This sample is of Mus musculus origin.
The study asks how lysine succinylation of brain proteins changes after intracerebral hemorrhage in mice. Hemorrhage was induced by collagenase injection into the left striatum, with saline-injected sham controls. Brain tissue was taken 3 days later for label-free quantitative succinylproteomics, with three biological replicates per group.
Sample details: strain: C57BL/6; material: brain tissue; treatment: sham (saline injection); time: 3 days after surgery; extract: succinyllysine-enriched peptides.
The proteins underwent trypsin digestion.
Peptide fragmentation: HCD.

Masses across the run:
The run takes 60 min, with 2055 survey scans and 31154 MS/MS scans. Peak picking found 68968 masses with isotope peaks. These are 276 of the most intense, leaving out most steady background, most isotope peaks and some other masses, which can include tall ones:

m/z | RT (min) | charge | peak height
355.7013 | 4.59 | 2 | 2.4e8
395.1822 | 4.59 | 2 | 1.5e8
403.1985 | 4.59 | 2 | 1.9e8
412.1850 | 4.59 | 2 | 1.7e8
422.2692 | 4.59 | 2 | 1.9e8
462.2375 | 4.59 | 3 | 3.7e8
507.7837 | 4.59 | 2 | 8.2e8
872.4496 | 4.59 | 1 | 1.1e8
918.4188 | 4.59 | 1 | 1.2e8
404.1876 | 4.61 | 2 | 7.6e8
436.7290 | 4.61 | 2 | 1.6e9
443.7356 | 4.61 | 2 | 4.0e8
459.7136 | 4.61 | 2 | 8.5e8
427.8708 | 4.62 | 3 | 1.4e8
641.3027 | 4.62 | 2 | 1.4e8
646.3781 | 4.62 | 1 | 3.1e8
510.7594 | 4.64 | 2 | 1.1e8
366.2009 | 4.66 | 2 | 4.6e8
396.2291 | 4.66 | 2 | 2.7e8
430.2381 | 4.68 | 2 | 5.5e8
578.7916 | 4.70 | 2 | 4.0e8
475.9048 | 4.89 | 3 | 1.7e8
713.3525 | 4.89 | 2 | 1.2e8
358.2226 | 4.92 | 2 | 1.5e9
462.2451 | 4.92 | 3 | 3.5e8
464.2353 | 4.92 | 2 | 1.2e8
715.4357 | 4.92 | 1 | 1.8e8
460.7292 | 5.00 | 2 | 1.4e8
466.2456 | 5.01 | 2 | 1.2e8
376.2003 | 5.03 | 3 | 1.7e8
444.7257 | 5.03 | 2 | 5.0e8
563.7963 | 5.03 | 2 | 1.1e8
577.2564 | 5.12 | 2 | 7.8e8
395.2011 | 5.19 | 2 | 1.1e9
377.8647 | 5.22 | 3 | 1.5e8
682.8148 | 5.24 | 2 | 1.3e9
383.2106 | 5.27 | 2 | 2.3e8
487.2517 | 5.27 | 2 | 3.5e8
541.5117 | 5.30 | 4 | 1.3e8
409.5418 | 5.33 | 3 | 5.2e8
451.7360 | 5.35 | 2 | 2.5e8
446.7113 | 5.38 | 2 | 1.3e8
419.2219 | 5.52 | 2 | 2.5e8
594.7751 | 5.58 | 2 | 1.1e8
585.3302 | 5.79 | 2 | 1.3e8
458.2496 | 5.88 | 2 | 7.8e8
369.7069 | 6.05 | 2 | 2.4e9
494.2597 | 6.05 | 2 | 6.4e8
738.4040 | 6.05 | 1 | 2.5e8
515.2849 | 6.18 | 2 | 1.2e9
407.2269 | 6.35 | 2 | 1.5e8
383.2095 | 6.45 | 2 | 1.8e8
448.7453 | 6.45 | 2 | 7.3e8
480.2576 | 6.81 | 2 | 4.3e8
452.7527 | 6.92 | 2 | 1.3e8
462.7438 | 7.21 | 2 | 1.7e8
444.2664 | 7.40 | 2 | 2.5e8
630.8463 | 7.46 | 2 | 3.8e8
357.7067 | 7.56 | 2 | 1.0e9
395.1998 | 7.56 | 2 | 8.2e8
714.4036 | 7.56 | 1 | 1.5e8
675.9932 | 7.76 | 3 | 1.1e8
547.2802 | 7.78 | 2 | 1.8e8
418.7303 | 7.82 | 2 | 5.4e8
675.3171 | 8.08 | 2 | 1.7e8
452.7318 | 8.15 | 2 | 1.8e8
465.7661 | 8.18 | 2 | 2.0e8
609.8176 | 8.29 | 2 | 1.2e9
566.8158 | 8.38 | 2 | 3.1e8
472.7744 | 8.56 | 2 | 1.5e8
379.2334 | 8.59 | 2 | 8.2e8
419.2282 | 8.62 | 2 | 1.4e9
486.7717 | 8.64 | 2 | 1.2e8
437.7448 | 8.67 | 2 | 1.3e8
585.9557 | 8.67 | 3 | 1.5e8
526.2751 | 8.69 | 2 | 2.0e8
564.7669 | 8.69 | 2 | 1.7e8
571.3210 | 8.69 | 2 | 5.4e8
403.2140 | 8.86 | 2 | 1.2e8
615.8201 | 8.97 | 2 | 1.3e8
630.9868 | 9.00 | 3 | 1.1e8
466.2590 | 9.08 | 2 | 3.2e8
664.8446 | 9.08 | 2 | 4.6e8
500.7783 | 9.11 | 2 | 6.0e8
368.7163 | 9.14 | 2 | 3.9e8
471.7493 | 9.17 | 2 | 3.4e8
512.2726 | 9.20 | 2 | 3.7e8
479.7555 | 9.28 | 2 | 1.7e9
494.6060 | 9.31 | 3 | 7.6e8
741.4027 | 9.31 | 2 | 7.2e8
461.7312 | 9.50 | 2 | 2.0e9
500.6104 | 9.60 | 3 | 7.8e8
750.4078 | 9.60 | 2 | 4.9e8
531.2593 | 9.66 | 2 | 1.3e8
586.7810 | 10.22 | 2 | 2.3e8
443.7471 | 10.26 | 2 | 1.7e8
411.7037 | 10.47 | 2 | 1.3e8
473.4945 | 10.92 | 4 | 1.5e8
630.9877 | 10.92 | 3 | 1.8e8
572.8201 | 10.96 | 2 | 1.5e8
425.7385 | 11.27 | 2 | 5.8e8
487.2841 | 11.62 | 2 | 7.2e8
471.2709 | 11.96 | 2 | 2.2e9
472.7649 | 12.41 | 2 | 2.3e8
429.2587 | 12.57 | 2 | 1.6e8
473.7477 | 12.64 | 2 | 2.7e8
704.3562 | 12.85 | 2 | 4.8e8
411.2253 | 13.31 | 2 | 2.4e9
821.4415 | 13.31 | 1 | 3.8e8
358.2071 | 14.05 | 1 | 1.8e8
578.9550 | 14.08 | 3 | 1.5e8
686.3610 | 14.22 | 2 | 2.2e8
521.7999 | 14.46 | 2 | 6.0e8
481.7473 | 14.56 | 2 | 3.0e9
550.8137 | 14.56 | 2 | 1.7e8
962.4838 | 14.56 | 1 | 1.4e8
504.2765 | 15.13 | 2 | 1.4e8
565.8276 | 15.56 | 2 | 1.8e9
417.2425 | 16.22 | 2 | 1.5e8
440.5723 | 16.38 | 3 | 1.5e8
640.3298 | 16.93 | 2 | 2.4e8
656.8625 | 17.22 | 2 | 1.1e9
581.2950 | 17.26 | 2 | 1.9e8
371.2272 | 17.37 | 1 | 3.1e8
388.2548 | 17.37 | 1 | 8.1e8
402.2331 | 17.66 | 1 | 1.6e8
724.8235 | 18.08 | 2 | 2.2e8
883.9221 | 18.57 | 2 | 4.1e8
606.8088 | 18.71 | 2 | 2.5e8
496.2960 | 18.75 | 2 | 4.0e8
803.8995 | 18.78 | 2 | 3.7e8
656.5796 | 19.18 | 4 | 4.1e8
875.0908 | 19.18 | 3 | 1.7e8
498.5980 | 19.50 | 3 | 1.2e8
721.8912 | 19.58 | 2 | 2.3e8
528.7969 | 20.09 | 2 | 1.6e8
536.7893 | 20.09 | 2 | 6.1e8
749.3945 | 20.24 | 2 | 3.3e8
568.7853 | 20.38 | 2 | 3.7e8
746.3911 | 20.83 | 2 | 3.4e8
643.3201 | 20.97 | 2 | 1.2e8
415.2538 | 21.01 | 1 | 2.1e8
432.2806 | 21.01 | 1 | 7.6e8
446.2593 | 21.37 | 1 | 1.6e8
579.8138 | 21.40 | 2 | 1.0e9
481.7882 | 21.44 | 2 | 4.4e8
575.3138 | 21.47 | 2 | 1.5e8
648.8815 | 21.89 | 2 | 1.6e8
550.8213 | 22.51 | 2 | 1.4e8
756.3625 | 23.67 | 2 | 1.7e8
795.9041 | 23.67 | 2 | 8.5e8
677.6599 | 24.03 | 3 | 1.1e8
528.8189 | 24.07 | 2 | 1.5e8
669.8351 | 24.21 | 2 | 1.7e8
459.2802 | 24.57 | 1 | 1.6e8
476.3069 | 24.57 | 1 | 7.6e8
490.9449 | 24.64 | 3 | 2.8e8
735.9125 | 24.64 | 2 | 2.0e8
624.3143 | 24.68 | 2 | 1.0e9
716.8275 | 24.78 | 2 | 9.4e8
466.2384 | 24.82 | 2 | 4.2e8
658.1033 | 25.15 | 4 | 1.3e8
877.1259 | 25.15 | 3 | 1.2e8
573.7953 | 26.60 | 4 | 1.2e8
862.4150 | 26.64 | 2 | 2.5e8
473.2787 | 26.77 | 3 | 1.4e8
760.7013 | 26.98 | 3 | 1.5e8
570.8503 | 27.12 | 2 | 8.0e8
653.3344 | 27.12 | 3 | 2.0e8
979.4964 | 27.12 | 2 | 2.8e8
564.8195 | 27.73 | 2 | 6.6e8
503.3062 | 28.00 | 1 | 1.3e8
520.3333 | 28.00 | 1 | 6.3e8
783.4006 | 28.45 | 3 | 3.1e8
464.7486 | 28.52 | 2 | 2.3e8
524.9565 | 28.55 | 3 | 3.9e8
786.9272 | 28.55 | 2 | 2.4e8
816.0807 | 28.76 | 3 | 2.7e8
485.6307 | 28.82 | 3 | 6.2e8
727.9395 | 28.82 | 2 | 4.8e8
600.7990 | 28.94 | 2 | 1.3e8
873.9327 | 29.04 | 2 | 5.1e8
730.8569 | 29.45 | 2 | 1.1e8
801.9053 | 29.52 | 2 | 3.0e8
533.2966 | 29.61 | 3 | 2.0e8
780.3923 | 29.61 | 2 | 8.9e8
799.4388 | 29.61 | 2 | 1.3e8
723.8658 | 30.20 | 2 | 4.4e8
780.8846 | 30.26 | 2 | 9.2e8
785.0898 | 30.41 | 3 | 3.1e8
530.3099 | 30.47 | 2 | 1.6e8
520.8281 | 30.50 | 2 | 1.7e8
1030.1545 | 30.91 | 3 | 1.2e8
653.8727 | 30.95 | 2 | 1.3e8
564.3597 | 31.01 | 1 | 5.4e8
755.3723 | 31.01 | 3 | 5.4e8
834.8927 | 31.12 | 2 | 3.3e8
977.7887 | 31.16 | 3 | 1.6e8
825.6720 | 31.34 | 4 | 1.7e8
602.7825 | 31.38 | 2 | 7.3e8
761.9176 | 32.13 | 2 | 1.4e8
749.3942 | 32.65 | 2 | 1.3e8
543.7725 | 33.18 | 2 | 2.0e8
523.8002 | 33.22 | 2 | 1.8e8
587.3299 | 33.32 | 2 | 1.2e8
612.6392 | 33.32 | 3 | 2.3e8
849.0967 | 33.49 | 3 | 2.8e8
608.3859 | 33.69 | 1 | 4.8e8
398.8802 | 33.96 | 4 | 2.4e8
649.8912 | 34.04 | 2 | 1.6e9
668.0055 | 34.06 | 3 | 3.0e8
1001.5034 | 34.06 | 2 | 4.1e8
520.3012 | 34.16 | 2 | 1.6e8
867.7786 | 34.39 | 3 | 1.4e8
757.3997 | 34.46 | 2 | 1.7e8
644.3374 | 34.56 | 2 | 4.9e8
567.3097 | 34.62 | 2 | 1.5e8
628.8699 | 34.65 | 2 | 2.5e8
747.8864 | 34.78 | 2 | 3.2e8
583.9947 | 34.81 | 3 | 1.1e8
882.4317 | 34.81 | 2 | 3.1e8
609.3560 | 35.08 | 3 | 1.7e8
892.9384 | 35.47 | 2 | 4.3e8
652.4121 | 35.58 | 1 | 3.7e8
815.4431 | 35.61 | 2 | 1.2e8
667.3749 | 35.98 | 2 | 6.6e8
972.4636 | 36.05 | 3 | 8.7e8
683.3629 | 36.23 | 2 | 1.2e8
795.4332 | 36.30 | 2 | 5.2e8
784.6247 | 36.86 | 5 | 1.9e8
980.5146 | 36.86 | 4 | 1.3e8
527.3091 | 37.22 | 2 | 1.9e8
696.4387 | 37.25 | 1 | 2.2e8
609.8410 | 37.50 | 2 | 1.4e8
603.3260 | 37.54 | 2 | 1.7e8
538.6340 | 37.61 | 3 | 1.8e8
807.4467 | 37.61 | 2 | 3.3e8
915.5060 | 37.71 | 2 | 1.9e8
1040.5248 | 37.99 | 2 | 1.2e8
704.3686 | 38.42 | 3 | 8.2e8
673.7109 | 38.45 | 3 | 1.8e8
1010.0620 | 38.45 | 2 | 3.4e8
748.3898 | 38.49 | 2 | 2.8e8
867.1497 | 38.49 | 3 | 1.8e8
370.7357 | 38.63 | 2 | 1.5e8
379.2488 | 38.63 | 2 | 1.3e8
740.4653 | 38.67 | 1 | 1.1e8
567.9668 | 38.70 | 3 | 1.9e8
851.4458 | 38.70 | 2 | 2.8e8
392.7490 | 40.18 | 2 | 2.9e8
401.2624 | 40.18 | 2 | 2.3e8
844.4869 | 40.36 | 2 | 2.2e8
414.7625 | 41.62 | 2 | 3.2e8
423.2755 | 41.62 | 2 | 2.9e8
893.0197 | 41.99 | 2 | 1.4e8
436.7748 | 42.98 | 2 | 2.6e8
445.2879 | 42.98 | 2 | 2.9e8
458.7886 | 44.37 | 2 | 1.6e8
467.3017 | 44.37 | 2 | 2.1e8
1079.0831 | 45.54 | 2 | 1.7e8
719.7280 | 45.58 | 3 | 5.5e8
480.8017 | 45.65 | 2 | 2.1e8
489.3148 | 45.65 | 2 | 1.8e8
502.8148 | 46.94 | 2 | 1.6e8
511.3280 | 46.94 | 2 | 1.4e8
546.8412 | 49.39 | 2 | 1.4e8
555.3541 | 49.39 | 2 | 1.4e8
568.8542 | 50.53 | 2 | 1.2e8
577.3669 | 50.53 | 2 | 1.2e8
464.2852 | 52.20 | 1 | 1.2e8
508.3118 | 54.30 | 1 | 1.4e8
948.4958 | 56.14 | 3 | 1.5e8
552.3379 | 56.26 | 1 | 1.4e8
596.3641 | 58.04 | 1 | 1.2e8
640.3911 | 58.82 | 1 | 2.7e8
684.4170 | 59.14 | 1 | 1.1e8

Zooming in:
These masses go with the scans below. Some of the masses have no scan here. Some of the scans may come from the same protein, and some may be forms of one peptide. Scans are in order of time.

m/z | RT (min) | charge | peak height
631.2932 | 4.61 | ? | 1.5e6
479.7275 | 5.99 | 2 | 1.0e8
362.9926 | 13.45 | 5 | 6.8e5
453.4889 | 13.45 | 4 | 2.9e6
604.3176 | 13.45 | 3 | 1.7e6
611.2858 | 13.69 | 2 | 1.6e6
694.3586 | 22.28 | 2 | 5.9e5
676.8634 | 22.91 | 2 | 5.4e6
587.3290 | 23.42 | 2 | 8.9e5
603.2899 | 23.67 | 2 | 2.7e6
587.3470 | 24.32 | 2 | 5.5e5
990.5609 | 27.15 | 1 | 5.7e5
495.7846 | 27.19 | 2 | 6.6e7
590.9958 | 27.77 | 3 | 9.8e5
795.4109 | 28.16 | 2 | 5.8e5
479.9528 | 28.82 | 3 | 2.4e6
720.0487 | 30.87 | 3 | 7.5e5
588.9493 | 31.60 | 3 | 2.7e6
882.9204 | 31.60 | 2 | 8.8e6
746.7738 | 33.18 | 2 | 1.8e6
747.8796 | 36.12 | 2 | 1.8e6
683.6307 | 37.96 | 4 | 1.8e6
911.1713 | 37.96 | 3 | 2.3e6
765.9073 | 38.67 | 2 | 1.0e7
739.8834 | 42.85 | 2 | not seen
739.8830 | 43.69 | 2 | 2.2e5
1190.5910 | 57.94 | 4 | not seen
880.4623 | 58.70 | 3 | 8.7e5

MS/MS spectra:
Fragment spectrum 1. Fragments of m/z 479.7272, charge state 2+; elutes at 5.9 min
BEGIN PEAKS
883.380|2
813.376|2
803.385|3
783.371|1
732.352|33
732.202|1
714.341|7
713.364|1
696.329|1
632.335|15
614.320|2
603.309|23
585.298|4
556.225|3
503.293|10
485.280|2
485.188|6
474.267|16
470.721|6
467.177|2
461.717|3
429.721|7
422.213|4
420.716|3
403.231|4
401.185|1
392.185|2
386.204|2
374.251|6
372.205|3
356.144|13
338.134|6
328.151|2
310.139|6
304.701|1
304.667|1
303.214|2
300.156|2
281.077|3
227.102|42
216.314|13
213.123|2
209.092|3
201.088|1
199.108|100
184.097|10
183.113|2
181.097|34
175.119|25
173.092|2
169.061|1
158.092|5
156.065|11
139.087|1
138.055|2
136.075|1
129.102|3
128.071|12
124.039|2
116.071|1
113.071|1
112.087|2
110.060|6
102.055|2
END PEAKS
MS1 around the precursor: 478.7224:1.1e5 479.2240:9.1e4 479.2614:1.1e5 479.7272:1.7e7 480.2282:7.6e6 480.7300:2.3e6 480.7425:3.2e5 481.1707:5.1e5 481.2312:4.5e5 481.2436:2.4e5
ID: EPEEAEVR - toss-up
Peaks accounted for:
m/z 102.055: a1
m/z 112.087: immonium R-NH3
m/z 158.092: y1-NH3
m/z 173.092: internal-EA-CO
m/z 175.119: y1
m/z 199.108: a2
m/z 201.088: internal-EA
m/z 209.092: b2-H2O
m/z 227.102: b2
m/z 300.156: internal-AEV
m/z 328.151: a3
m/z 338.134: b3-H2O
m/z 356.144: b3
m/z 386.204: y3-NH3
m/z 403.231: y3
m/z 467.177: b4-H2O
m/z 470.721: p-H2O²⁺
m/z 474.267: y4
m/z 485.188: b4
m/z 556.225: b5
m/z 585.298: y5-H2O
m/z 603.309: y5
m/z 714.341: y6-H2O
m/z 732.352: y6

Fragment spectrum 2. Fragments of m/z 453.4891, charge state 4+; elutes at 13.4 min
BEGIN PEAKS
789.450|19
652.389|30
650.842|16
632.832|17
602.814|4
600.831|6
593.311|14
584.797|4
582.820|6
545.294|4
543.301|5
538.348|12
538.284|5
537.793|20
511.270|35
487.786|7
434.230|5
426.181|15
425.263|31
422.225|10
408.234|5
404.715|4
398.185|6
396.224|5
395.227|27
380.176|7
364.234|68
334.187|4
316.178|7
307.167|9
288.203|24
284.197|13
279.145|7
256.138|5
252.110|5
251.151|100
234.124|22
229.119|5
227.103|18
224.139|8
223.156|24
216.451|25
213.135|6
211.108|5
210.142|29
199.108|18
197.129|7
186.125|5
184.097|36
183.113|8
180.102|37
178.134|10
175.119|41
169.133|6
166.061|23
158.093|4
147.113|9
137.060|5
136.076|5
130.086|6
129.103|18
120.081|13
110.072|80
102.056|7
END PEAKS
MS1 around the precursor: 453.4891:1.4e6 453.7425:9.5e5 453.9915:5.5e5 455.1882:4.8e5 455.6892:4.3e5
ID: LHLM[+15.9949]PEGK[+100.0160]HNLHLR - near certain
Peaks accounted for:
m/z 102.056: immonium E
m/z 110.072: immonium H
m/z 158.093: y1-NH3
m/z 175.119: y1
m/z 199.108: internal-PE-CO
m/z 213.135: y3²⁺
m/z 223.156: a2
m/z 227.103: internal-PE
m/z 251.151: b2
m/z 252.110: internal-HN
m/z 256.138: b4²⁺
m/z 288.203: y2
m/z 364.234: b3
m/z 395.227: y6²⁺
m/z 398.185: internal-HLM[+15.9949]
m/z 408.234: y3-NH3
m/z 425.263: y3
m/z 434.230: y10³⁺
m/z 511.270: b4
m/z 537.793: y8²⁺
m/z 538.348: y4
m/z 593.311: y9-H2O²⁺
m/z 650.842: y10²⁺
m/z 652.389: y5
m/z 789.450: y6

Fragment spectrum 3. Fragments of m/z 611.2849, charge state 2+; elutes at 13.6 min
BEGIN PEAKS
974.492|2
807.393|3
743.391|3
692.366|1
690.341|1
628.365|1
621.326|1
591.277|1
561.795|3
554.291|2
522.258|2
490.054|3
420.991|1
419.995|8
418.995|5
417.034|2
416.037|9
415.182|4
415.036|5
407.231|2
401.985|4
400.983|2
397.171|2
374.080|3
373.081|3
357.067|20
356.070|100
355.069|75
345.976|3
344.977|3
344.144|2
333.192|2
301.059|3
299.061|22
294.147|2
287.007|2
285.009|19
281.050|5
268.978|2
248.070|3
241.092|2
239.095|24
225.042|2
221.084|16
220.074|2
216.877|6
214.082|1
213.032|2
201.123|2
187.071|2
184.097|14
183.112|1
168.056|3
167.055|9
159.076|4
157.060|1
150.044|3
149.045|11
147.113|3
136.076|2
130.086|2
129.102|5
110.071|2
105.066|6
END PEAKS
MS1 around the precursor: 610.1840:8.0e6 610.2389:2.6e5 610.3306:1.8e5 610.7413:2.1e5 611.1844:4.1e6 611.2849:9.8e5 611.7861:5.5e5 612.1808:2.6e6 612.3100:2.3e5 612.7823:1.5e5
ID: DAK[+100.0160]DAVDLM[+15.9949]K - very likely
Peaks accounted for:
m/z 129.102: y1-H2O
m/z 130.086: y1-NH3
m/z 147.113: y1
m/z 159.076: a2
m/z 187.071: b2
m/z 294.147: y2
m/z 397.171: b3-H2O
m/z 407.231: y3
m/z 415.182: b3
m/z 522.258: y4
m/z 621.326: y5
m/z 628.365: y6-CH4SO
m/z 692.366: y6
m/z 743.391: y7-CH4SO
m/z 807.393: y7

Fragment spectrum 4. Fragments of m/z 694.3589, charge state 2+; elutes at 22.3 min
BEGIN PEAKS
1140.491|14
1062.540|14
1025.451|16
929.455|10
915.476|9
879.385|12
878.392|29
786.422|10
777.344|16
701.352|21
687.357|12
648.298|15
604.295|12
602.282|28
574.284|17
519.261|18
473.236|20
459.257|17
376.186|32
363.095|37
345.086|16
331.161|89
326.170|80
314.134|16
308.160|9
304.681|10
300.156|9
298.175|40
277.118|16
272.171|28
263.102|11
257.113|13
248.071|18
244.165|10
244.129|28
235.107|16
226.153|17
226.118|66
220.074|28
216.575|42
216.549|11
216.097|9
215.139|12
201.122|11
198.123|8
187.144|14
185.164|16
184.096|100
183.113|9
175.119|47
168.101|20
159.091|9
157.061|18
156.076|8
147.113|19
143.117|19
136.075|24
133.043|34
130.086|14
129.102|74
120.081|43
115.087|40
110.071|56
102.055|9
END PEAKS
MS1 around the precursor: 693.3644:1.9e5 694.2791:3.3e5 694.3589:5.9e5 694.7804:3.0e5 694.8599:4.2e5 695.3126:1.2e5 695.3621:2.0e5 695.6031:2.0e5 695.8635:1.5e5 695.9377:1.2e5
ID: PK[+100.0160]FEVIDKPQS - very likely
Peaks accounted for:
m/z 102.055: immonium E
m/z 120.081: immonium F
m/z 216.097: y2-H2O
m/z 298.175: a2
m/z 308.160: b2-H2O
m/z 314.134: y3-NH3
m/z 326.170: b2
m/z 331.161: y3
m/z 376.186: internal-FEV
m/z 459.257: y4
m/z 473.236: b3
m/z 574.284: y5
m/z 602.282: b4
m/z 604.295: internal-K[+100.0160]FEV
m/z 687.357: y6
m/z 701.352: b5
m/z 786.422: y7
m/z 915.476: y8
m/z 929.455: b7
m/z 1062.540: y9

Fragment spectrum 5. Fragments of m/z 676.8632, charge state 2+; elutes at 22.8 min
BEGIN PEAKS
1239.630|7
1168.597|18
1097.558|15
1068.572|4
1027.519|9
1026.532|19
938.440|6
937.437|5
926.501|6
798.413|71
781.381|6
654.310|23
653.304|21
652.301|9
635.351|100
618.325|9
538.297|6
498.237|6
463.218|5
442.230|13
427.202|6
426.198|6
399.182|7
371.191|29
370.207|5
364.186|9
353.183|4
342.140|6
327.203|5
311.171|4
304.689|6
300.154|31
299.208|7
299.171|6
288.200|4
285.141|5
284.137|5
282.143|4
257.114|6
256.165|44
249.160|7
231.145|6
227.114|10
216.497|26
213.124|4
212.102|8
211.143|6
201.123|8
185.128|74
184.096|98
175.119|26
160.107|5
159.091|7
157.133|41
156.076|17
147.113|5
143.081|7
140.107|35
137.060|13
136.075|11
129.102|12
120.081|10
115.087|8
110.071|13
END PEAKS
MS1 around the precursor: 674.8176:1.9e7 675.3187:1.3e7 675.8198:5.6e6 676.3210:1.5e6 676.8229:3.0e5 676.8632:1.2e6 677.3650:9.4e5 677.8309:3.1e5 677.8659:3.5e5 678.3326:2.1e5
ID: IAAAK[+100.0160]YPSYIR - very likely
Peaks accounted for:
m/z 115.087: internal-AA-CO
m/z 136.075: immonium Y
m/z 143.081: internal-AA
m/z 157.133: a2
m/z 175.119: y1
m/z 185.128: b2
m/z 256.165: b3
m/z 288.200: y2
m/z 299.208: a4
m/z 300.154: internal-AK[+100.0160]
m/z 327.203: b4
m/z 364.186: internal-SYI
m/z 371.191: internal-AAK[+100.0160]
m/z 442.230: internal-AAAK[+100.0160]
m/z 463.218: internal-AK[+100.0160]Y
m/z 538.297: y4
m/z 618.325: y5-NH3
m/z 635.351: y5
m/z 781.381: y6-NH3
m/z 798.413: y6
m/z 1026.532: y7
m/z 1097.558: y8
m/z 1168.597: y9
m/z 1239.630: y10

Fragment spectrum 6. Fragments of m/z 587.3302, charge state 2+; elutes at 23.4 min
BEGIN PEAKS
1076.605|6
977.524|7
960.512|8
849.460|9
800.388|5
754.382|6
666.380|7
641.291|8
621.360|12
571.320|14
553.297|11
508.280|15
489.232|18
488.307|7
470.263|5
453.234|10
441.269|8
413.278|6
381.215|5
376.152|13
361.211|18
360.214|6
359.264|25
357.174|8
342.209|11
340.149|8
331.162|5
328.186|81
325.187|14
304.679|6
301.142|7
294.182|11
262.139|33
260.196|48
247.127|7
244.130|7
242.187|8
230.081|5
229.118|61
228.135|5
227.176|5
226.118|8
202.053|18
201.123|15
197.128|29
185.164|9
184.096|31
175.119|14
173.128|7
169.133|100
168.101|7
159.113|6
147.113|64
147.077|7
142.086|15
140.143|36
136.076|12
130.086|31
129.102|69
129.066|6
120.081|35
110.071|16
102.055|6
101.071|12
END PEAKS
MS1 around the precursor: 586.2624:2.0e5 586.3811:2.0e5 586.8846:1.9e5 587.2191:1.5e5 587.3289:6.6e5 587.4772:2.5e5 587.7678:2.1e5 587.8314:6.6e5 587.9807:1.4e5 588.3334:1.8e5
ID: PVQK[+100.0160]LFVDK - very likely
Peaks accounted for:
m/z 101.071: immonium Q
m/z 120.081: immonium F
m/z 129.102: y1-H2O
m/z 130.086: y1-NH3
m/z 147.113: y1
m/z 169.133: a2
m/z 197.128: b2
m/z 244.130: y2-H2O
m/z 262.139: y2
m/z 325.187: b3
m/z 361.211: y3
m/z 470.263: internal-QK[+100.0160]L
m/z 508.280: y4
m/z 553.297: b4
m/z 621.360: y5
m/z 666.380: b5
m/z 977.524: y7
m/z 1076.605: y8

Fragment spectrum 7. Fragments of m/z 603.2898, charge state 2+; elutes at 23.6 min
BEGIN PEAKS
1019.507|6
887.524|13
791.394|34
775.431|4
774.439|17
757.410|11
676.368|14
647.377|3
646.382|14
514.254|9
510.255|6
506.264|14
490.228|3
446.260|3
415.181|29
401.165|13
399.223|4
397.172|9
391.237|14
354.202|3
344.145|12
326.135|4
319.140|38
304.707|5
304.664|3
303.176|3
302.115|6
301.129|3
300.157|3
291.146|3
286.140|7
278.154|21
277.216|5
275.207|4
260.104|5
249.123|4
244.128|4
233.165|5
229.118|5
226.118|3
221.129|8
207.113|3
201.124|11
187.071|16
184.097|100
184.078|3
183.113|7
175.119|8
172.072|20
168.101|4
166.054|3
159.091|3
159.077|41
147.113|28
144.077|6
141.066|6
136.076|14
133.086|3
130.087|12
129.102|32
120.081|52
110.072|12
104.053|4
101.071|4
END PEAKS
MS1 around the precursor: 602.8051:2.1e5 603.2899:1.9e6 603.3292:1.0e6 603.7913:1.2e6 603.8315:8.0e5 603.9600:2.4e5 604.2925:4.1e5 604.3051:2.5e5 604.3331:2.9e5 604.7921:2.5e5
Against scan 3, this peptide measures about 15.99 Da lighter. The peaks in common include scan 3's b2, b3 and y1. Moved by the same mass: that scan's y2 to 278.154, y3 to 391.237, y4 to 506.264, y6 to 676.368, y7 to 791.394.
ID: DAK[+100.0160]DAVDLMK - near certain
Peaks accounted for:
m/z 104.053: immonium M
m/z 129.102: y1-H2O
m/z 130.087: y1-NH3
m/z 147.113: y1
m/z 159.077: a2
m/z 187.071: b2
m/z 278.154: y2
m/z 286.140: internal-DAV
m/z 301.129: b5²⁺
m/z 391.237: y3
m/z 397.172: b3-H2O
m/z 399.223: internal-AVDL
m/z 401.165: internal-DAVD
m/z 415.181: b3
m/z 506.264: y4
m/z 510.255: y8²⁺
m/z 514.254: internal-K[+100.0160]DAV
m/z 676.368: y6
m/z 791.394: y7
m/z 1019.507: y8

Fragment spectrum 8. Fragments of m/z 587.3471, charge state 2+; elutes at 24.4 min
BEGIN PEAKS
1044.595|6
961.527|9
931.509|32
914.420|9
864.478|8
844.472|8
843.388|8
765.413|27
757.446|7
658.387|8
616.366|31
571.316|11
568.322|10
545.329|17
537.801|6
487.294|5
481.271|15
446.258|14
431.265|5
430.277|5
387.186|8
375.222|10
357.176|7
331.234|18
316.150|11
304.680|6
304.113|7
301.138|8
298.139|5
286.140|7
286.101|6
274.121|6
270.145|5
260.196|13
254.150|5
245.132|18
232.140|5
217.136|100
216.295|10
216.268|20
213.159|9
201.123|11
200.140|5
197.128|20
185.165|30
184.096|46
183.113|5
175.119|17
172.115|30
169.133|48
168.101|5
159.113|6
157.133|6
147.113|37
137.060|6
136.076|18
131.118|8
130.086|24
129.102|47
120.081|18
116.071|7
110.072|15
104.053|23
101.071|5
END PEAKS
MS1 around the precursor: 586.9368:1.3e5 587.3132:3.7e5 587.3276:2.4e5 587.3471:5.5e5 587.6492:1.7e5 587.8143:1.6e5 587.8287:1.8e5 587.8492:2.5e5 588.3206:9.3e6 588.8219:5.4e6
ID: LVPVGYGIK[+100.0160]K - near certain
Peaks accounted for:
m/z 129.102: y1-H2O
m/z 130.086: y1-NH3
m/z 136.076: immonium Y
m/z 147.113: y1
m/z 185.165: a2
m/z 213.159: b2
m/z 254.150: internal-PVG
m/z 375.222: y2
m/z 481.271: y8²⁺
m/z 545.329: y4
m/z 765.413: y6
m/z 864.478: y7
m/z 961.527: y8

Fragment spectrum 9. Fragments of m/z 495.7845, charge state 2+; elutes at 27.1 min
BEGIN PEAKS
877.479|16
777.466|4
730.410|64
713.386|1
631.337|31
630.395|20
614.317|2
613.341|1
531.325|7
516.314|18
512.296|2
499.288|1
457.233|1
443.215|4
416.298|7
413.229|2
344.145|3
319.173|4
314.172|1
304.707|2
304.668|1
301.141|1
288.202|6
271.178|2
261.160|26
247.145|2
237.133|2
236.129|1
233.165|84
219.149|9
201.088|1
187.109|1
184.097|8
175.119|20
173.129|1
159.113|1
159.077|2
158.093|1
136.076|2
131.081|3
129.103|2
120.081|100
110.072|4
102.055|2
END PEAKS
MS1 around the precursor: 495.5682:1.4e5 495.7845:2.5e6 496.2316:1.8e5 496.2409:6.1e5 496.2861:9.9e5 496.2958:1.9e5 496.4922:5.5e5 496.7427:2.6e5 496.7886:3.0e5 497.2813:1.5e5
ID: LFVDK[+100.0160]IR - near certain
Peaks accounted for:
m/z 120.081: immonium F
m/z 158.093: y1-NH3
m/z 175.119: y1
m/z 219.149: internal-FV-CO
m/z 233.165: a2
m/z 247.145: internal-FV
m/z 261.160: b2
m/z 271.178: y2-NH3
m/z 288.202: y2
m/z 344.145: internal-DK[+100.0160]
m/z 443.215: internal-VDK[+100.0160]
m/z 457.233: internal-DK[+100.0160]I
m/z 499.288: y3-NH3
m/z 516.314: y3
m/z 614.317: y4-NH3
m/z 631.337: y4
m/z 713.386: y5-NH3
m/z 730.410: y5
m/z 877.479: y6

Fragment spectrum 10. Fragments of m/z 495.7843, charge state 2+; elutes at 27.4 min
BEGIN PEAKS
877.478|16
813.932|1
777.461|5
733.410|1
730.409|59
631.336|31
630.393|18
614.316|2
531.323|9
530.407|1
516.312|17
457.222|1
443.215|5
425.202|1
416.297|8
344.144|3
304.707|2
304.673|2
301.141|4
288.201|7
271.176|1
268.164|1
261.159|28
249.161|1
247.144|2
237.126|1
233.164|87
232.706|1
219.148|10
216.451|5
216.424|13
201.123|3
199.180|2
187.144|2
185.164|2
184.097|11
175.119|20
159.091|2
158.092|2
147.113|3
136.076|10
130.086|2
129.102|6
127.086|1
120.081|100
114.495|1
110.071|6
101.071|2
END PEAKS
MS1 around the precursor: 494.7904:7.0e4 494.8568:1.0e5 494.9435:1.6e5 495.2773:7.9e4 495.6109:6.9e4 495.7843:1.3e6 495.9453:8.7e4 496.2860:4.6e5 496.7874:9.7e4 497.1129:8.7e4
Same precursor as scan 9 and at about the same time. Recurring here: scan 9's b2, y1, y2, y3, y4, y5 and y6.
ID: LFVDK[+100.0160]IR - near certain
Peaks accounted for:
m/z 120.081: immonium F
m/z 158.092: y1-NH3
m/z 175.119: y1
m/z 219.148: internal-FV-CO
m/z 233.164: a2
m/z 247.144: internal-FV
m/z 261.159: b2
m/z 271.176: y2-NH3
m/z 288.201: y2
m/z 344.144: internal-DK[+100.0160]
m/z 443.215: internal-VDK[+100.0160]
m/z 516.312: y3
m/z 614.316: y4-NH3
m/z 631.336: y4
m/z 730.409: y5
m/z 877.478: y6

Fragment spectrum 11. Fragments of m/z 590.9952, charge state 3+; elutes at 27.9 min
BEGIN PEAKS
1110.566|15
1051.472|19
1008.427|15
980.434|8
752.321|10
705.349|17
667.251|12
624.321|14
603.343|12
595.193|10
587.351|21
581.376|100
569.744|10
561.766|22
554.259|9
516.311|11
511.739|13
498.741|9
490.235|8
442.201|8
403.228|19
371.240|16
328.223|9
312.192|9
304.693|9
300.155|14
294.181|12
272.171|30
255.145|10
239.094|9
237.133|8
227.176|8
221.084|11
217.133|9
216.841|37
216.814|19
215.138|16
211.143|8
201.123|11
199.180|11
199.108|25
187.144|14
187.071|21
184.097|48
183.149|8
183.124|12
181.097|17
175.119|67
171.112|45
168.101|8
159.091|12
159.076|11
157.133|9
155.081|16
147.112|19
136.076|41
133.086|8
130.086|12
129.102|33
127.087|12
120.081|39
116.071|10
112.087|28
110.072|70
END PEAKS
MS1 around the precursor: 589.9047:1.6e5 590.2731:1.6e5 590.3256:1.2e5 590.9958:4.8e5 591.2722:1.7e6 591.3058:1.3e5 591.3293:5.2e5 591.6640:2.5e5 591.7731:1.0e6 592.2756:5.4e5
ID: PTLIVHGEK[+100.0160]DPLVPR - very likely
Peaks accounted for:
m/z 110.072: immonium H
m/z 112.087: immonium R-NH3
m/z 171.112: a2
m/z 175.119: y1
m/z 181.097: b2-H2O
m/z 199.108: b2
m/z 255.145: y2-NH3
m/z 272.171: y2
m/z 294.181: b3-H2O
m/z 312.192: b3
m/z 328.223: internal-TLI
m/z 371.240: y3
m/z 581.376: y5
m/z 624.321: y10²⁺

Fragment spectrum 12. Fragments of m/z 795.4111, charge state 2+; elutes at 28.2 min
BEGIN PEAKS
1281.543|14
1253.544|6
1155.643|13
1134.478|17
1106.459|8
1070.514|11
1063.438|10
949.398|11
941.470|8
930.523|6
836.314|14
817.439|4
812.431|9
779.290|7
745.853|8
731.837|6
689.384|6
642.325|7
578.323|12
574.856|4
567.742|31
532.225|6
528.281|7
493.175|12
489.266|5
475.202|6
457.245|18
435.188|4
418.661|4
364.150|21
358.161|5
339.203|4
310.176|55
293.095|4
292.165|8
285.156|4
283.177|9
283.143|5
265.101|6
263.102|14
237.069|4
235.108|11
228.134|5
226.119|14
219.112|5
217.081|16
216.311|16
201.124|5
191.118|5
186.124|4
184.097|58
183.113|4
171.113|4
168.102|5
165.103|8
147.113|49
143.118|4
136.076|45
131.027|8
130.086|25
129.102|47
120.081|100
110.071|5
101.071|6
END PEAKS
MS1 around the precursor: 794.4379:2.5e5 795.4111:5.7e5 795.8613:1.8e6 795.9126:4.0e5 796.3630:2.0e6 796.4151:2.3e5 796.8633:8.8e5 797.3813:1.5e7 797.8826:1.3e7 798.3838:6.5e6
ID: TDFAPQLQSLNK[+100.0160]K - near certain
Peaks accounted for:
m/z 101.071: immonium Q
m/z 120.081: immonium F
m/z 129.102: y1-H2O
m/z 130.086: y1-NH3
m/z 147.113: y1
m/z 217.081: b2
m/z 339.203: internal-PQL
m/z 364.150: b3
m/z 435.188: b4
m/z 489.266: y3
m/z 578.323: y9²⁺
m/z 689.384: y5
m/z 817.439: y6
m/z 930.523: y7
m/z 1155.643: y9

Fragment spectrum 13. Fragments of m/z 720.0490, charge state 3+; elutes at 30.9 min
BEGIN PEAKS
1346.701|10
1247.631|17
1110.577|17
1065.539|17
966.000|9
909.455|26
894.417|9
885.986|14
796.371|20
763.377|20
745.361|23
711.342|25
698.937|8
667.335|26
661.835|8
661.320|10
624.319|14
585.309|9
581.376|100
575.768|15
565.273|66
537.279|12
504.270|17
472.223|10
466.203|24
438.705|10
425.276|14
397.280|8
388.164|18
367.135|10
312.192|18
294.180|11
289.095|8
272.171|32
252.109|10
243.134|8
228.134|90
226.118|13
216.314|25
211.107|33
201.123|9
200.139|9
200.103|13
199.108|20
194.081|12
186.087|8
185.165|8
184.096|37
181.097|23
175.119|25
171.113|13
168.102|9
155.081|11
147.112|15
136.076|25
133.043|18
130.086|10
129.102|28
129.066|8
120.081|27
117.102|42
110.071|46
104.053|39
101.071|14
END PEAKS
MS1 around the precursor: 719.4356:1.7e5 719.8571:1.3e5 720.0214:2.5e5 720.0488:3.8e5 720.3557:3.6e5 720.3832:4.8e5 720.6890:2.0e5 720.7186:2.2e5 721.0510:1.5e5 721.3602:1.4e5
ID: VQC[+57.0215]PTLIVHGEK[+100.0160]DPLVPR - toss-up
Peaks accounted for:
m/z 101.071: immonium Q
m/z 110.071: immonium H
m/z 133.043: immonium C(cam)
m/z 175.119: y1
m/z 200.139: a2
m/z 211.107: b2-NH3
m/z 228.134: b2
m/z 272.171: y2
m/z 294.180: internal-PTL-H2O
m/z 312.192: internal-PTL
m/z 388.164: b3
m/z 425.276: internal-PTLI
m/z 472.223: internal-C[+57.0215]PTL
m/z 581.376: y5
m/z 624.319: y10²⁺
m/z 885.986: y15²⁺
m/z 966.000: y16²⁺
m/z 1110.577: y9
m/z 1247.631: y10
m/z 1346.701: y11

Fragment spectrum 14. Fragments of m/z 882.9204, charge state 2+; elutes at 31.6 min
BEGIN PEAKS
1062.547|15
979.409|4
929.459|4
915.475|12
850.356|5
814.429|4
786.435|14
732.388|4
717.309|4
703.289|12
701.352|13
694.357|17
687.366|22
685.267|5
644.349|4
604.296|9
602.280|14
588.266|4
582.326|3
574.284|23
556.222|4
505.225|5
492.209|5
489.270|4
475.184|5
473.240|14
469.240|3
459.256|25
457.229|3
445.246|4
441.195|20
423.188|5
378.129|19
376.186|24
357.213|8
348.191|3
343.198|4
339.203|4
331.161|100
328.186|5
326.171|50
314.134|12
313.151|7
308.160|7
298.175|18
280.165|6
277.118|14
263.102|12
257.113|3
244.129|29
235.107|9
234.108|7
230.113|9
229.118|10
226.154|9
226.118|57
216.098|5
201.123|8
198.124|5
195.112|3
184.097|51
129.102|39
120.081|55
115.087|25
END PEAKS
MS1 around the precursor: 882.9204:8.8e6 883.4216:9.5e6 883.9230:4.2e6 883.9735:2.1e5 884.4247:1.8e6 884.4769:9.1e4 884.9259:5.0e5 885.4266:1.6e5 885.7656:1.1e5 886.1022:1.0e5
Compared with scan 4, the neutral mass is about 377.12 Da heavier. Shared peaks include that scan's y3, y4, y5, y6, y7, y8 and y9. Shifted by that mass: that scan's b2 to 703.289 (b5 here), b3 to 850.356 (b6 here), b4 to 979.409 (b7 here).
ID: FDDPK[+100.0160]FEVIDKPQS - near certain
Peaks accounted for:
m/z 120.081: immonium F
m/z 198.124: internal-PQ-CO
m/z 201.123: internal-EV-CO
m/z 216.098: y2-H2O
m/z 226.118: internal-PQ
m/z 226.154: internal-KP
m/z 229.118: internal-EV
m/z 234.108: y2
m/z 235.107: a2
m/z 244.129: internal-DK
m/z 263.102: b2
m/z 277.118: internal-FE
m/z 298.175: internal-PK[+100.0160]-CO
m/z 313.151: y3-H2O
m/z 314.134: y3-NH3
m/z 326.171: internal-PK[+100.0160]
m/z 328.186: internal-VID
m/z 331.161: y3
m/z 348.191: internal-K[+100.0160]F-CO
m/z 357.213: internal-IDK
m/z 376.186: internal-K[+100.0160]F
m/z 378.129: b3
m/z 441.195: internal-DPK[+100.0160]
m/z 457.229: internal-EVID
m/z 459.256: y4
m/z 469.240: internal-DKPQ
m/z 473.240: internal-PK[+100.0160]F
m/z 475.184: b4
m/z 489.270: internal-FEVI
m/z 505.225: internal-K[+100.0160]FE
m/z 556.222: internal-DDPK[+100.0160]
m/z 574.284: y5
m/z 588.266: internal-DPK[+100.0160]F
m/z 602.280: internal-PK[+100.0160]FE
m/z 604.296: internal-K[+100.0160]FEV
m/z 687.366: y6
m/z 694.357: y11²⁺
m/z 701.352: internal-PK[+100.0160]FEV
m/z 703.289: b5
m/z 786.435: y7
m/z 814.429: internal-PK[+100.0160]FEVI
m/z 850.356: b6
m/z 915.475: y8
m/z 979.409: b7
m/z 1062.547: y9

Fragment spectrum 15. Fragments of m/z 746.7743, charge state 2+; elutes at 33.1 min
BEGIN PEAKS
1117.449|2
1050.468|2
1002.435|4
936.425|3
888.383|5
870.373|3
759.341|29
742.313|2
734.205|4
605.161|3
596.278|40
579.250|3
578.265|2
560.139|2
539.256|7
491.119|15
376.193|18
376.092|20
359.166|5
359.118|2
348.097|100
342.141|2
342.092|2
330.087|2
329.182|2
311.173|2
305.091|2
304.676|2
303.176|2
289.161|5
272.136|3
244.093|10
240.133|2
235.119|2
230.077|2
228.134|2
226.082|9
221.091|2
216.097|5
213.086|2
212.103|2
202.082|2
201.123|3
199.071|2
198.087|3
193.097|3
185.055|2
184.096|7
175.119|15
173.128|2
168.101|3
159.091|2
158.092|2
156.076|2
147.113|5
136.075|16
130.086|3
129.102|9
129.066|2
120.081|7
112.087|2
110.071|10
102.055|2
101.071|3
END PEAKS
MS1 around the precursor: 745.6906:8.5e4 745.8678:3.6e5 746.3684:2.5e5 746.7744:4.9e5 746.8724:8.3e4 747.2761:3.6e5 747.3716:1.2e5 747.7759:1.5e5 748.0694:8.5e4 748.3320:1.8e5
ID: no confident match

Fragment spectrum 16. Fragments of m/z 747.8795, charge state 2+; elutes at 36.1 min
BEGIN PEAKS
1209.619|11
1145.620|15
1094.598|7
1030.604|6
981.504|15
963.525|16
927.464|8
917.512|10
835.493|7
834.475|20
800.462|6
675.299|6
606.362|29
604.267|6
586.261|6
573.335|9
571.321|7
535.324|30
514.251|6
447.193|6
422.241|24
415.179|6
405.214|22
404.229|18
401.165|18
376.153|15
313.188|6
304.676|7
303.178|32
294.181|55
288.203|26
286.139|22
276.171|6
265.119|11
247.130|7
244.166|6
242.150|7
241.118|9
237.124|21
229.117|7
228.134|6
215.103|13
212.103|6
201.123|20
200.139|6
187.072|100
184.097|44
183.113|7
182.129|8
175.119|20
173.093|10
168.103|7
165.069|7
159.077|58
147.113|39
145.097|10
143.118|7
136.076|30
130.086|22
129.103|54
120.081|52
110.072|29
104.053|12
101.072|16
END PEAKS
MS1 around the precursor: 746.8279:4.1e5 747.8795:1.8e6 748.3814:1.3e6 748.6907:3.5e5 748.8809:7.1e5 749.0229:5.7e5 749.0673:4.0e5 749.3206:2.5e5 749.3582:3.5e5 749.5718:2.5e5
ID: DAVDLM[+15.9949]K[+100.0160]ALQFK - near certain
Peaks accounted for:
m/z 101.072: immonium Q
m/z 104.053: immonium M
m/z 120.081: immonium F
m/z 129.103: y1-H2O
m/z 130.086: y1-NH3
m/z 147.113: y1
m/z 159.077: a2
m/z 187.072: b2
m/z 201.123: internal-DL-CO
m/z 215.103: internal-VD
m/z 229.117: internal-DL
m/z 242.150: internal-LQ
m/z 276.171: y2-H2O
m/z 286.139: b3
m/z 294.181: y2
m/z 313.188: internal-ALQ
m/z 376.153: internal-M[+15.9949]K[+100.0160]
m/z 401.165: b4
m/z 404.229: y3-H2O
m/z 405.214: y3-NH3
m/z 422.241: y3
m/z 447.193: internal-M[+15.9949]K[+100.0160]A
m/z 514.251: b5
m/z 535.324: y4
m/z 604.267: internal-DLM[+15.9949]K[+100.0160]
m/z 606.362: y5
m/z 834.475: y6
m/z 917.512: y7-CH4SO
m/z 981.504: y7
m/z 1094.598: y8
m/z 1145.620: y9-CH4SO
m/z 1209.619: y9

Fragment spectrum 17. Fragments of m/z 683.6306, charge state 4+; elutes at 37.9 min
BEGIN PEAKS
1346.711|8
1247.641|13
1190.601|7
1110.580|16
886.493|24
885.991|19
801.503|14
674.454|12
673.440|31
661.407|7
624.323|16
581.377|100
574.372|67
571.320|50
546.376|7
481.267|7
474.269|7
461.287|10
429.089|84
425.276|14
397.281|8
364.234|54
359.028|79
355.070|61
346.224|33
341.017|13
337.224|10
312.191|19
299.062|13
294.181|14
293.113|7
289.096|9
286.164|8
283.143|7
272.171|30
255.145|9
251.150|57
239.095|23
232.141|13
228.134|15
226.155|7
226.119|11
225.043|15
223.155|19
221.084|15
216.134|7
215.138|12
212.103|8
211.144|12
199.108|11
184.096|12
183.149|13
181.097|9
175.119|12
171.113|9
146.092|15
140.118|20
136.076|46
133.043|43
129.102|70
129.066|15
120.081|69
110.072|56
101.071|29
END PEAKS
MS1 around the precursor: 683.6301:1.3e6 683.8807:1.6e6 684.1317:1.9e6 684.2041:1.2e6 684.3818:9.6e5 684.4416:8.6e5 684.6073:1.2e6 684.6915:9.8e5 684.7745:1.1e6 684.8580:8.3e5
Relative to scan 11, the neutral mass is about 960.53 Da heavier. Recurring here: that scan's y1, y2, y5 and y10²⁺.
ID: HLLPLVQC[+57.0215]PTLIVHGEK[+100.0160]DPLVPR - near certain
Peaks accounted for:
m/z 101.071: immonium Q
m/z 110.072: immonium H
m/z 133.043: immonium C(cam)
m/z 171.113: internal-PT-CO
m/z 175.119: y1
m/z 181.097: internal-PT-H2O
m/z 183.149: internal-LP-CO
m/z 199.108: internal-PT
m/z 211.144: internal-LP
m/z 215.138: internal-TL
m/z 223.155: a2
m/z 228.134: internal-VQ
m/z 251.150: b2
m/z 255.145: y2-NH3
m/z 272.171: y2
m/z 289.096: internal-QC[+57.0215]
m/z 294.181: internal-PTL-H2O
m/z 312.191: internal-PTL
m/z 337.224: b6²⁺
m/z 346.224: b3-H2O
m/z 364.234: b3
m/z 425.276: internal-PTLI
m/z 461.287: b4
m/z 481.267: b8²⁺
m/z 546.376: a5
m/z 574.372: b5
m/z 581.377: y5
m/z 624.323: y10²⁺
m/z 661.407: internal-PTLIVH
m/z 673.440: b6
m/z 801.503: b7
m/z 885.991: y15²⁺
m/z 886.493: y15²⁺ 13C
m/z 1110.580: y9
m/z 1247.641: y10
m/z 1346.711: y11

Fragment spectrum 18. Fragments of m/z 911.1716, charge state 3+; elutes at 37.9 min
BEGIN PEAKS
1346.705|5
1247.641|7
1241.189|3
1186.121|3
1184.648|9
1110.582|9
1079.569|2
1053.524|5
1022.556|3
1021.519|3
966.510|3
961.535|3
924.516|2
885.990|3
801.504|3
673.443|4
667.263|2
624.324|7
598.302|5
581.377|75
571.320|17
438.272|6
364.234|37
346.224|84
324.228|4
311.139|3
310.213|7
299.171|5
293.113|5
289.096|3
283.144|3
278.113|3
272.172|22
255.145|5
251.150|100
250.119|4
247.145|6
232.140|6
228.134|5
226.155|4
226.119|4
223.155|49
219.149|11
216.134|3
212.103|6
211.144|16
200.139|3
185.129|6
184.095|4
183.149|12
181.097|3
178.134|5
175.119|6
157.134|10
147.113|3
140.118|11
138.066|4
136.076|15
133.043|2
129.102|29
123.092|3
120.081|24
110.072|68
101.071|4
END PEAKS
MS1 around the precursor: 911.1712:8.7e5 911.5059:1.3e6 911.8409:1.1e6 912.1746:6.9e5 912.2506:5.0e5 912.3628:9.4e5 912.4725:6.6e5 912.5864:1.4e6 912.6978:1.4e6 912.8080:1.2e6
Same neutral mass as scan 17, at another charge and at about the same time. The peaks in common include that scan's y1, y2, y5, y9, y10, y10²⁺, y11 and y15²⁺.
ID: HLLPLVQC[+57.0215]PTLIVHGEK[+100.0160]DPLVPR - near certain
Peaks accounted for:
m/z 101.071: immonium Q
m/z 110.072: immonium H
m/z 133.043: immonium C(cam)
m/z 175.119: y1
m/z 183.149: internal-LP-CO
m/z 200.139: internal-VQ-CO
m/z 211.144: internal-LP
m/z 223.155: a2
m/z 228.134: internal-VQ
m/z 251.150: b2
m/z 255.145: y2-NH3
m/z 272.172: y2
m/z 289.096: internal-QC[+57.0215]
m/z 310.213: internal-PLV
m/z 324.228: internal-LLP
m/z 346.224: b3-H2O
m/z 364.234: b3
m/z 438.272: internal-PLVQ
m/z 571.320: b10-H2O²⁺
m/z 581.377: y5
m/z 598.302: internal-PLVQC[+57.0215]
m/z 624.324: y10²⁺
m/z 673.443: b6
m/z 801.504: b7
m/z 885.990: y15²⁺
m/z 924.516: y7
m/z 961.535: b8
m/z 1021.519: y17-NH3²⁺
m/z 1079.569: y18²⁺
m/z 1110.582: y9
m/z 1184.648: y20²⁺
m/z 1241.189: y21²⁺
m/z 1247.641: y10
m/z 1346.705: y11

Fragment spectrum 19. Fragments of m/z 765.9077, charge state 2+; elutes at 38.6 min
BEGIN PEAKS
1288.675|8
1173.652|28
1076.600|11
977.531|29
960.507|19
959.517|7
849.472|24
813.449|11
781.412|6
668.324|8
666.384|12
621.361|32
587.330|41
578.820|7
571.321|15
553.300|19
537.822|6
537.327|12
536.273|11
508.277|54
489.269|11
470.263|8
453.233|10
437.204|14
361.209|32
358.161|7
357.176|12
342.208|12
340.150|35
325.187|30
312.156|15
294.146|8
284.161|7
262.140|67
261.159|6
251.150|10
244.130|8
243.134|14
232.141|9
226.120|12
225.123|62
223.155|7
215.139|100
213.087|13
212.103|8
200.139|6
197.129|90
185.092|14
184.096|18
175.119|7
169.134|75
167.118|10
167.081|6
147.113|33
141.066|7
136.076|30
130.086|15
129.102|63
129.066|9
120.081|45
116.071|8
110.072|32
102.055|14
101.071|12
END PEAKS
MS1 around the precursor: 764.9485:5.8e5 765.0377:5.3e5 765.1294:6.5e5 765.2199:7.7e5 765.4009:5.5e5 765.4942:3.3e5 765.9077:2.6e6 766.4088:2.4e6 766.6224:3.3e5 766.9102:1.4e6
Compared with scan 6, this peptide measures about 357.15 Da heavier. Recurring here: scan 6's y1, y2, y3, y4, y5, y7 and y8.
ID: ELDPVQK[+100.0160]LFVDK - near certain
Peaks accounted for:
m/z 101.071: immonium Q
m/z 102.055: a1
m/z 120.081: immonium F
m/z 129.102: y1-H2O
m/z 130.086: y1-NH3
m/z 147.113: y1
m/z 169.134: internal-PV-CO
m/z 185.092: internal-DP-CO
m/z 197.129: internal-PV
m/z 213.087: internal-DP
m/z 215.139: a2
m/z 225.123: b2-H2O
m/z 243.134: b2
m/z 244.130: y2-H2O
m/z 261.159: internal-LF
m/z 262.140: y2
m/z 312.156: internal-DPV
m/z 325.187: internal-PVQ
m/z 340.150: b3-H2O
m/z 357.176: internal-QK[+100.0160]
m/z 358.161: b3
m/z 361.209: y3
m/z 437.204: b4-H2O
m/z 470.263: internal-QK[+100.0160]L
m/z 489.269: y7²⁺
m/z 508.277: y4
m/z 536.273: b5-H2O
m/z 553.300: internal-PVQK[+100.0160]
m/z 578.820: y9-NH3²⁺
m/z 587.330: y9²⁺
m/z 621.361: y5
m/z 666.384: internal-PVQK[+100.0160]L
m/z 813.449: internal-PVQK[+100.0160]LF
m/z 849.472: y6
m/z 959.517: y7-H2O
m/z 960.507: y7-NH3
m/z 977.531: y7
m/z 1076.600: y8
m/z 1173.652: y9
m/z 1288.675: y10

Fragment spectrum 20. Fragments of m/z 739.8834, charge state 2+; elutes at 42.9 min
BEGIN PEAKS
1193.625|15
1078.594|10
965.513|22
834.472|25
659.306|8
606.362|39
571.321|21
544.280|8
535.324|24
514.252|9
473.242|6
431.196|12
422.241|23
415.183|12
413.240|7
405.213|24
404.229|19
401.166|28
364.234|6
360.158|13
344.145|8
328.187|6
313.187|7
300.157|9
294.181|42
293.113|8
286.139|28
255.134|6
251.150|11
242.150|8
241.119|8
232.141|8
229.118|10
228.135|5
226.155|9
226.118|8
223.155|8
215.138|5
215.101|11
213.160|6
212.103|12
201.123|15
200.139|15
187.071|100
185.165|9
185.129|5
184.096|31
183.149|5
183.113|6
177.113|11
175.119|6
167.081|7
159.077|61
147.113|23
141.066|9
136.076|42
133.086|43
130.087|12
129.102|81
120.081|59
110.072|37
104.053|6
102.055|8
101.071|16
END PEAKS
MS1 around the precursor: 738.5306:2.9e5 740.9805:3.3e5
Against scan 16, this peptide measures about 15.99 Da lighter. Shared peaks include that scan's b4, b5, y1, y2, y3, y4, y5 and y6. Shifted by that mass: that scan's y7 to 965.513, y8 to 1078.594, y9 to 1193.625.
ID: DAVDLMK[+100.0160]ALQFK - near certain
Peaks accounted for:
m/z 101.071: immonium Q
m/z 104.053: immonium M
m/z 120.081: immonium F
m/z 129.102: y1-H2O
m/z 130.087: y1-NH3
m/z 147.113: y1
m/z 159.077: a2
m/z 185.129: internal-AL
m/z 187.071: b2
m/z 201.123: internal-DL-CO
m/z 215.101: internal-VD
m/z 229.118: internal-DL
m/z 242.150: internal-LQ
m/z 286.139: b3
m/z 294.181: y2
m/z 300.157: internal-K[+100.0160]A
m/z 313.187: internal-ALQ
m/z 328.187: internal-VDL
m/z 360.158: internal-MK[+100.0160]
m/z 401.166: b4
m/z 404.229: y3-H2O
m/z 405.213: y3-NH3
m/z 413.240: internal-K[+100.0160]AL
m/z 422.241: y3
m/z 431.196: internal-MK[+100.0160]A
m/z 473.242: internal-LMK[+100.0160]
m/z 514.252: b5
m/z 535.324: y4
m/z 544.280: internal-LMK[+100.0160]A
m/z 606.362: y5
m/z 834.472: y6
m/z 965.513: y7
m/z 1078.594: y8
m/z 1193.625: y9

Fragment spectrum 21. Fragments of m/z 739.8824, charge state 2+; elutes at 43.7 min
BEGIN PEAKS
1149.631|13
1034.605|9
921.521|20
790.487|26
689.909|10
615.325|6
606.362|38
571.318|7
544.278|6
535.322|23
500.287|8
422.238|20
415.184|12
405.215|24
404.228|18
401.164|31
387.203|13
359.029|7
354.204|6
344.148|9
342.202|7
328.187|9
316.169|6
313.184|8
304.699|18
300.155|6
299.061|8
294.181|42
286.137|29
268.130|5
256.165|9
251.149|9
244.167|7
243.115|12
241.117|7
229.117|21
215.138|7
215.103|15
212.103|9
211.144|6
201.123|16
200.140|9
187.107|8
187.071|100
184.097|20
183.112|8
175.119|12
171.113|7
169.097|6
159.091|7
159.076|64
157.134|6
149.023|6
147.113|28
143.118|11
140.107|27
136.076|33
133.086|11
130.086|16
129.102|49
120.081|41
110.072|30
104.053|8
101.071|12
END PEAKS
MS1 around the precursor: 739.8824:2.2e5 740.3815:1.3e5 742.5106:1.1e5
The same precursor as scan 20. The peaks in common include that scan's b2, b3, b4, y1, y2, y3, y4 and y5.
ID: DAVDLMK[+100.0160]ALQFK - near certain
Peaks accounted for:
m/z 101.071: immonium Q
m/z 104.053: immonium M
m/z 120.081: immonium F
m/z 129.102: y1-H2O
m/z 130.086: y1-NH3
m/z 143.118: internal-AV-CO
m/z 147.113: y1
m/z 159.076: a2
m/z 171.113: internal-AV
m/z 187.071: b2
m/z 187.107: internal-VD-CO
m/z 201.123: internal-DL-CO
m/z 215.103: internal-VD
m/z 229.117: internal-DL
m/z 268.130: b3-H2O
m/z 286.137: b3
m/z 294.181: y2
m/z 300.155: internal-K[+100.0160]A
m/z 313.184: internal-ALQ
m/z 328.187: internal-VDL
m/z 401.164: b4
m/z 404.228: y3-H2O
m/z 405.215: y3-NH3
m/z 422.238: y3
m/z 535.322: y4
m/z 544.278: internal-LMK[+100.0160]A
m/z 606.362: y5

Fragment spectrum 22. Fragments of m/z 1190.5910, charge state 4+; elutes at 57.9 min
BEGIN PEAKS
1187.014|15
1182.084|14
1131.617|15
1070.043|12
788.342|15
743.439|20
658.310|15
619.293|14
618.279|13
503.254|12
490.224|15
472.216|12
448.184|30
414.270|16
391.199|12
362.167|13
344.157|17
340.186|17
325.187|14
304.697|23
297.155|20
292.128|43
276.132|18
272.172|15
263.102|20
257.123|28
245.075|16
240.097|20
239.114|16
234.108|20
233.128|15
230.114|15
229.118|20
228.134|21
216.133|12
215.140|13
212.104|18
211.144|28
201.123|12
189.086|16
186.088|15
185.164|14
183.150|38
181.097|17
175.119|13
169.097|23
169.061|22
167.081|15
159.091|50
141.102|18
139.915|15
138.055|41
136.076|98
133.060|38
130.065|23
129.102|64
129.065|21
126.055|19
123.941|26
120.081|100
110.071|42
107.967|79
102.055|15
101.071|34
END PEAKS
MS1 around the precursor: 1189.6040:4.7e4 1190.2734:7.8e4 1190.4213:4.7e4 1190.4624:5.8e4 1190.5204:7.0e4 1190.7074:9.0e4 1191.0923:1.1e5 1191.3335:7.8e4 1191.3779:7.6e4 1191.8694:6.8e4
ID: none found

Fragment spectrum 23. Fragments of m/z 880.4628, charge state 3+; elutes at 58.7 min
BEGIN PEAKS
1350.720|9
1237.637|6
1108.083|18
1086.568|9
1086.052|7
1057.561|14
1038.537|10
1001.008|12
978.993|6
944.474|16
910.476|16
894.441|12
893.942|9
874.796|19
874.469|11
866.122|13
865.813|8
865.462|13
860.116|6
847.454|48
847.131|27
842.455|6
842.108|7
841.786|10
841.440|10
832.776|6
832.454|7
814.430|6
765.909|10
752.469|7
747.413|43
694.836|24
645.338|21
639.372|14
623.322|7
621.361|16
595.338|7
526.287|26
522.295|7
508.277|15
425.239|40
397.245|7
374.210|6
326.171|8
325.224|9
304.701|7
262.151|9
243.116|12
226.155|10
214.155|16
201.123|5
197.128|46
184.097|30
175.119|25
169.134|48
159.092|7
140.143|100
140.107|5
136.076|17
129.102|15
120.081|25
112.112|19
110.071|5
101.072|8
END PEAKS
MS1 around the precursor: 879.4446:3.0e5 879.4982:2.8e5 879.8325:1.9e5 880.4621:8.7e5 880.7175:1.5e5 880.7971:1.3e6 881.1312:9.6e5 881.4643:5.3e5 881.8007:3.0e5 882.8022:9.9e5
ID: unassigned

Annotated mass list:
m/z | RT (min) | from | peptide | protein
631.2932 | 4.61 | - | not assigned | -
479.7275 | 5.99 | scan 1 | EPEEAEVR (only a guess) | -
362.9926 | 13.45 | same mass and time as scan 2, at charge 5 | LHLM[+15.9949]PEGK[+100.0160]HNLHLR | Bphl
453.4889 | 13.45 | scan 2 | LHLM[+15.9949]PEGK[+100.0160]HNLHLR | Bphl
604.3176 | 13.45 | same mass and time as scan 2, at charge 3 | LHLM[+15.9949]PEGK[+100.0160]HNLHLR | Bphl
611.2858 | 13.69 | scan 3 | DAK[+100.0160]DAVDLM[+15.9949]K | Bphl
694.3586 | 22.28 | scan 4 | PK[+100.0160]FEVIDKPQS | Atp5pf
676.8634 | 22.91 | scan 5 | IAAAK[+100.0160]YPSYIR | Bphl
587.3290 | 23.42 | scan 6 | PVQK[+100.0160]LFVDK | Atp5pf
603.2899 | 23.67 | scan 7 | DAK[+100.0160]DAVDLMK | Bphl
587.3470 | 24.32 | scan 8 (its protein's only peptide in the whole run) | LVPVGYGIK[+100.0160]K | Eef1b (rests on one peptide)
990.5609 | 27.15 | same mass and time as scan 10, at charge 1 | LFVDK[+100.0160]IR | Atp5pf
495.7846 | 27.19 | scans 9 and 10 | LFVDK[+100.0160]IR | Atp5pf
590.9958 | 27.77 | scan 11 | PTLIVHGEK[+100.0160]DPLVPR | Bphl
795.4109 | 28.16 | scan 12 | TDFAPQLQSLNK[+100.0160]K | Bphl
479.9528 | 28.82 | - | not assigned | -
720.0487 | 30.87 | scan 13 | VQC[+57.0215]PTLIVHGEK[+100.0160]DPLVPR (only a guess) | Bphl, if the peptide is right
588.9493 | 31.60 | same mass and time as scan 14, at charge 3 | FDDPK[+100.0160]FEVIDKPQS | Atp5pf
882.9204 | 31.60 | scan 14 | FDDPK[+100.0160]FEVIDKPQS | Atp5pf
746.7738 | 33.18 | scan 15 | not assigned | -
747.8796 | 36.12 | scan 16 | DAVDLM[+15.9949]K[+100.0160]ALQFK | Bphl
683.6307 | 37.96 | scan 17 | HLLPLVQC[+57.0215]PTLIVHGEK[+100.0160]DPLVPR | Bphl
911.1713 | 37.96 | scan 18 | HLLPLVQC[+57.0215]PTLIVHGEK[+100.0160]DPLVPR | Bphl
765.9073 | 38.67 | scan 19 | ELDPVQK[+100.0160]LFVDK | Atp5pf
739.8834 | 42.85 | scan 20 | DAVDLMK[+100.0160]ALQFK | Bphl
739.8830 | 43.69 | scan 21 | DAVDLMK[+100.0160]ALQFK | Bphl
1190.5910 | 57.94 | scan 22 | not assigned | -
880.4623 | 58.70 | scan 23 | not assigned | -

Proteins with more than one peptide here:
- Scans 2, 3, 5, 7, 11, 12, 16, 17, 18, 20 and 21: 7 peptides of Serine hydrolase BPHL (Bphl, Q8R164). These scans cover residues 75-87, 117-131, 147-157, 227-249 and 264-277 of its 291 residues. Scan 13 may belong here too.
- Scans 4, 6, 9, 10, 14 and 19: 5 peptides of ATP synthase peripheral stalk subunit F6, mitochondrial (Atp5pf, P97450). These scans cover residues 35-48 and 95-108 of its 108 residues.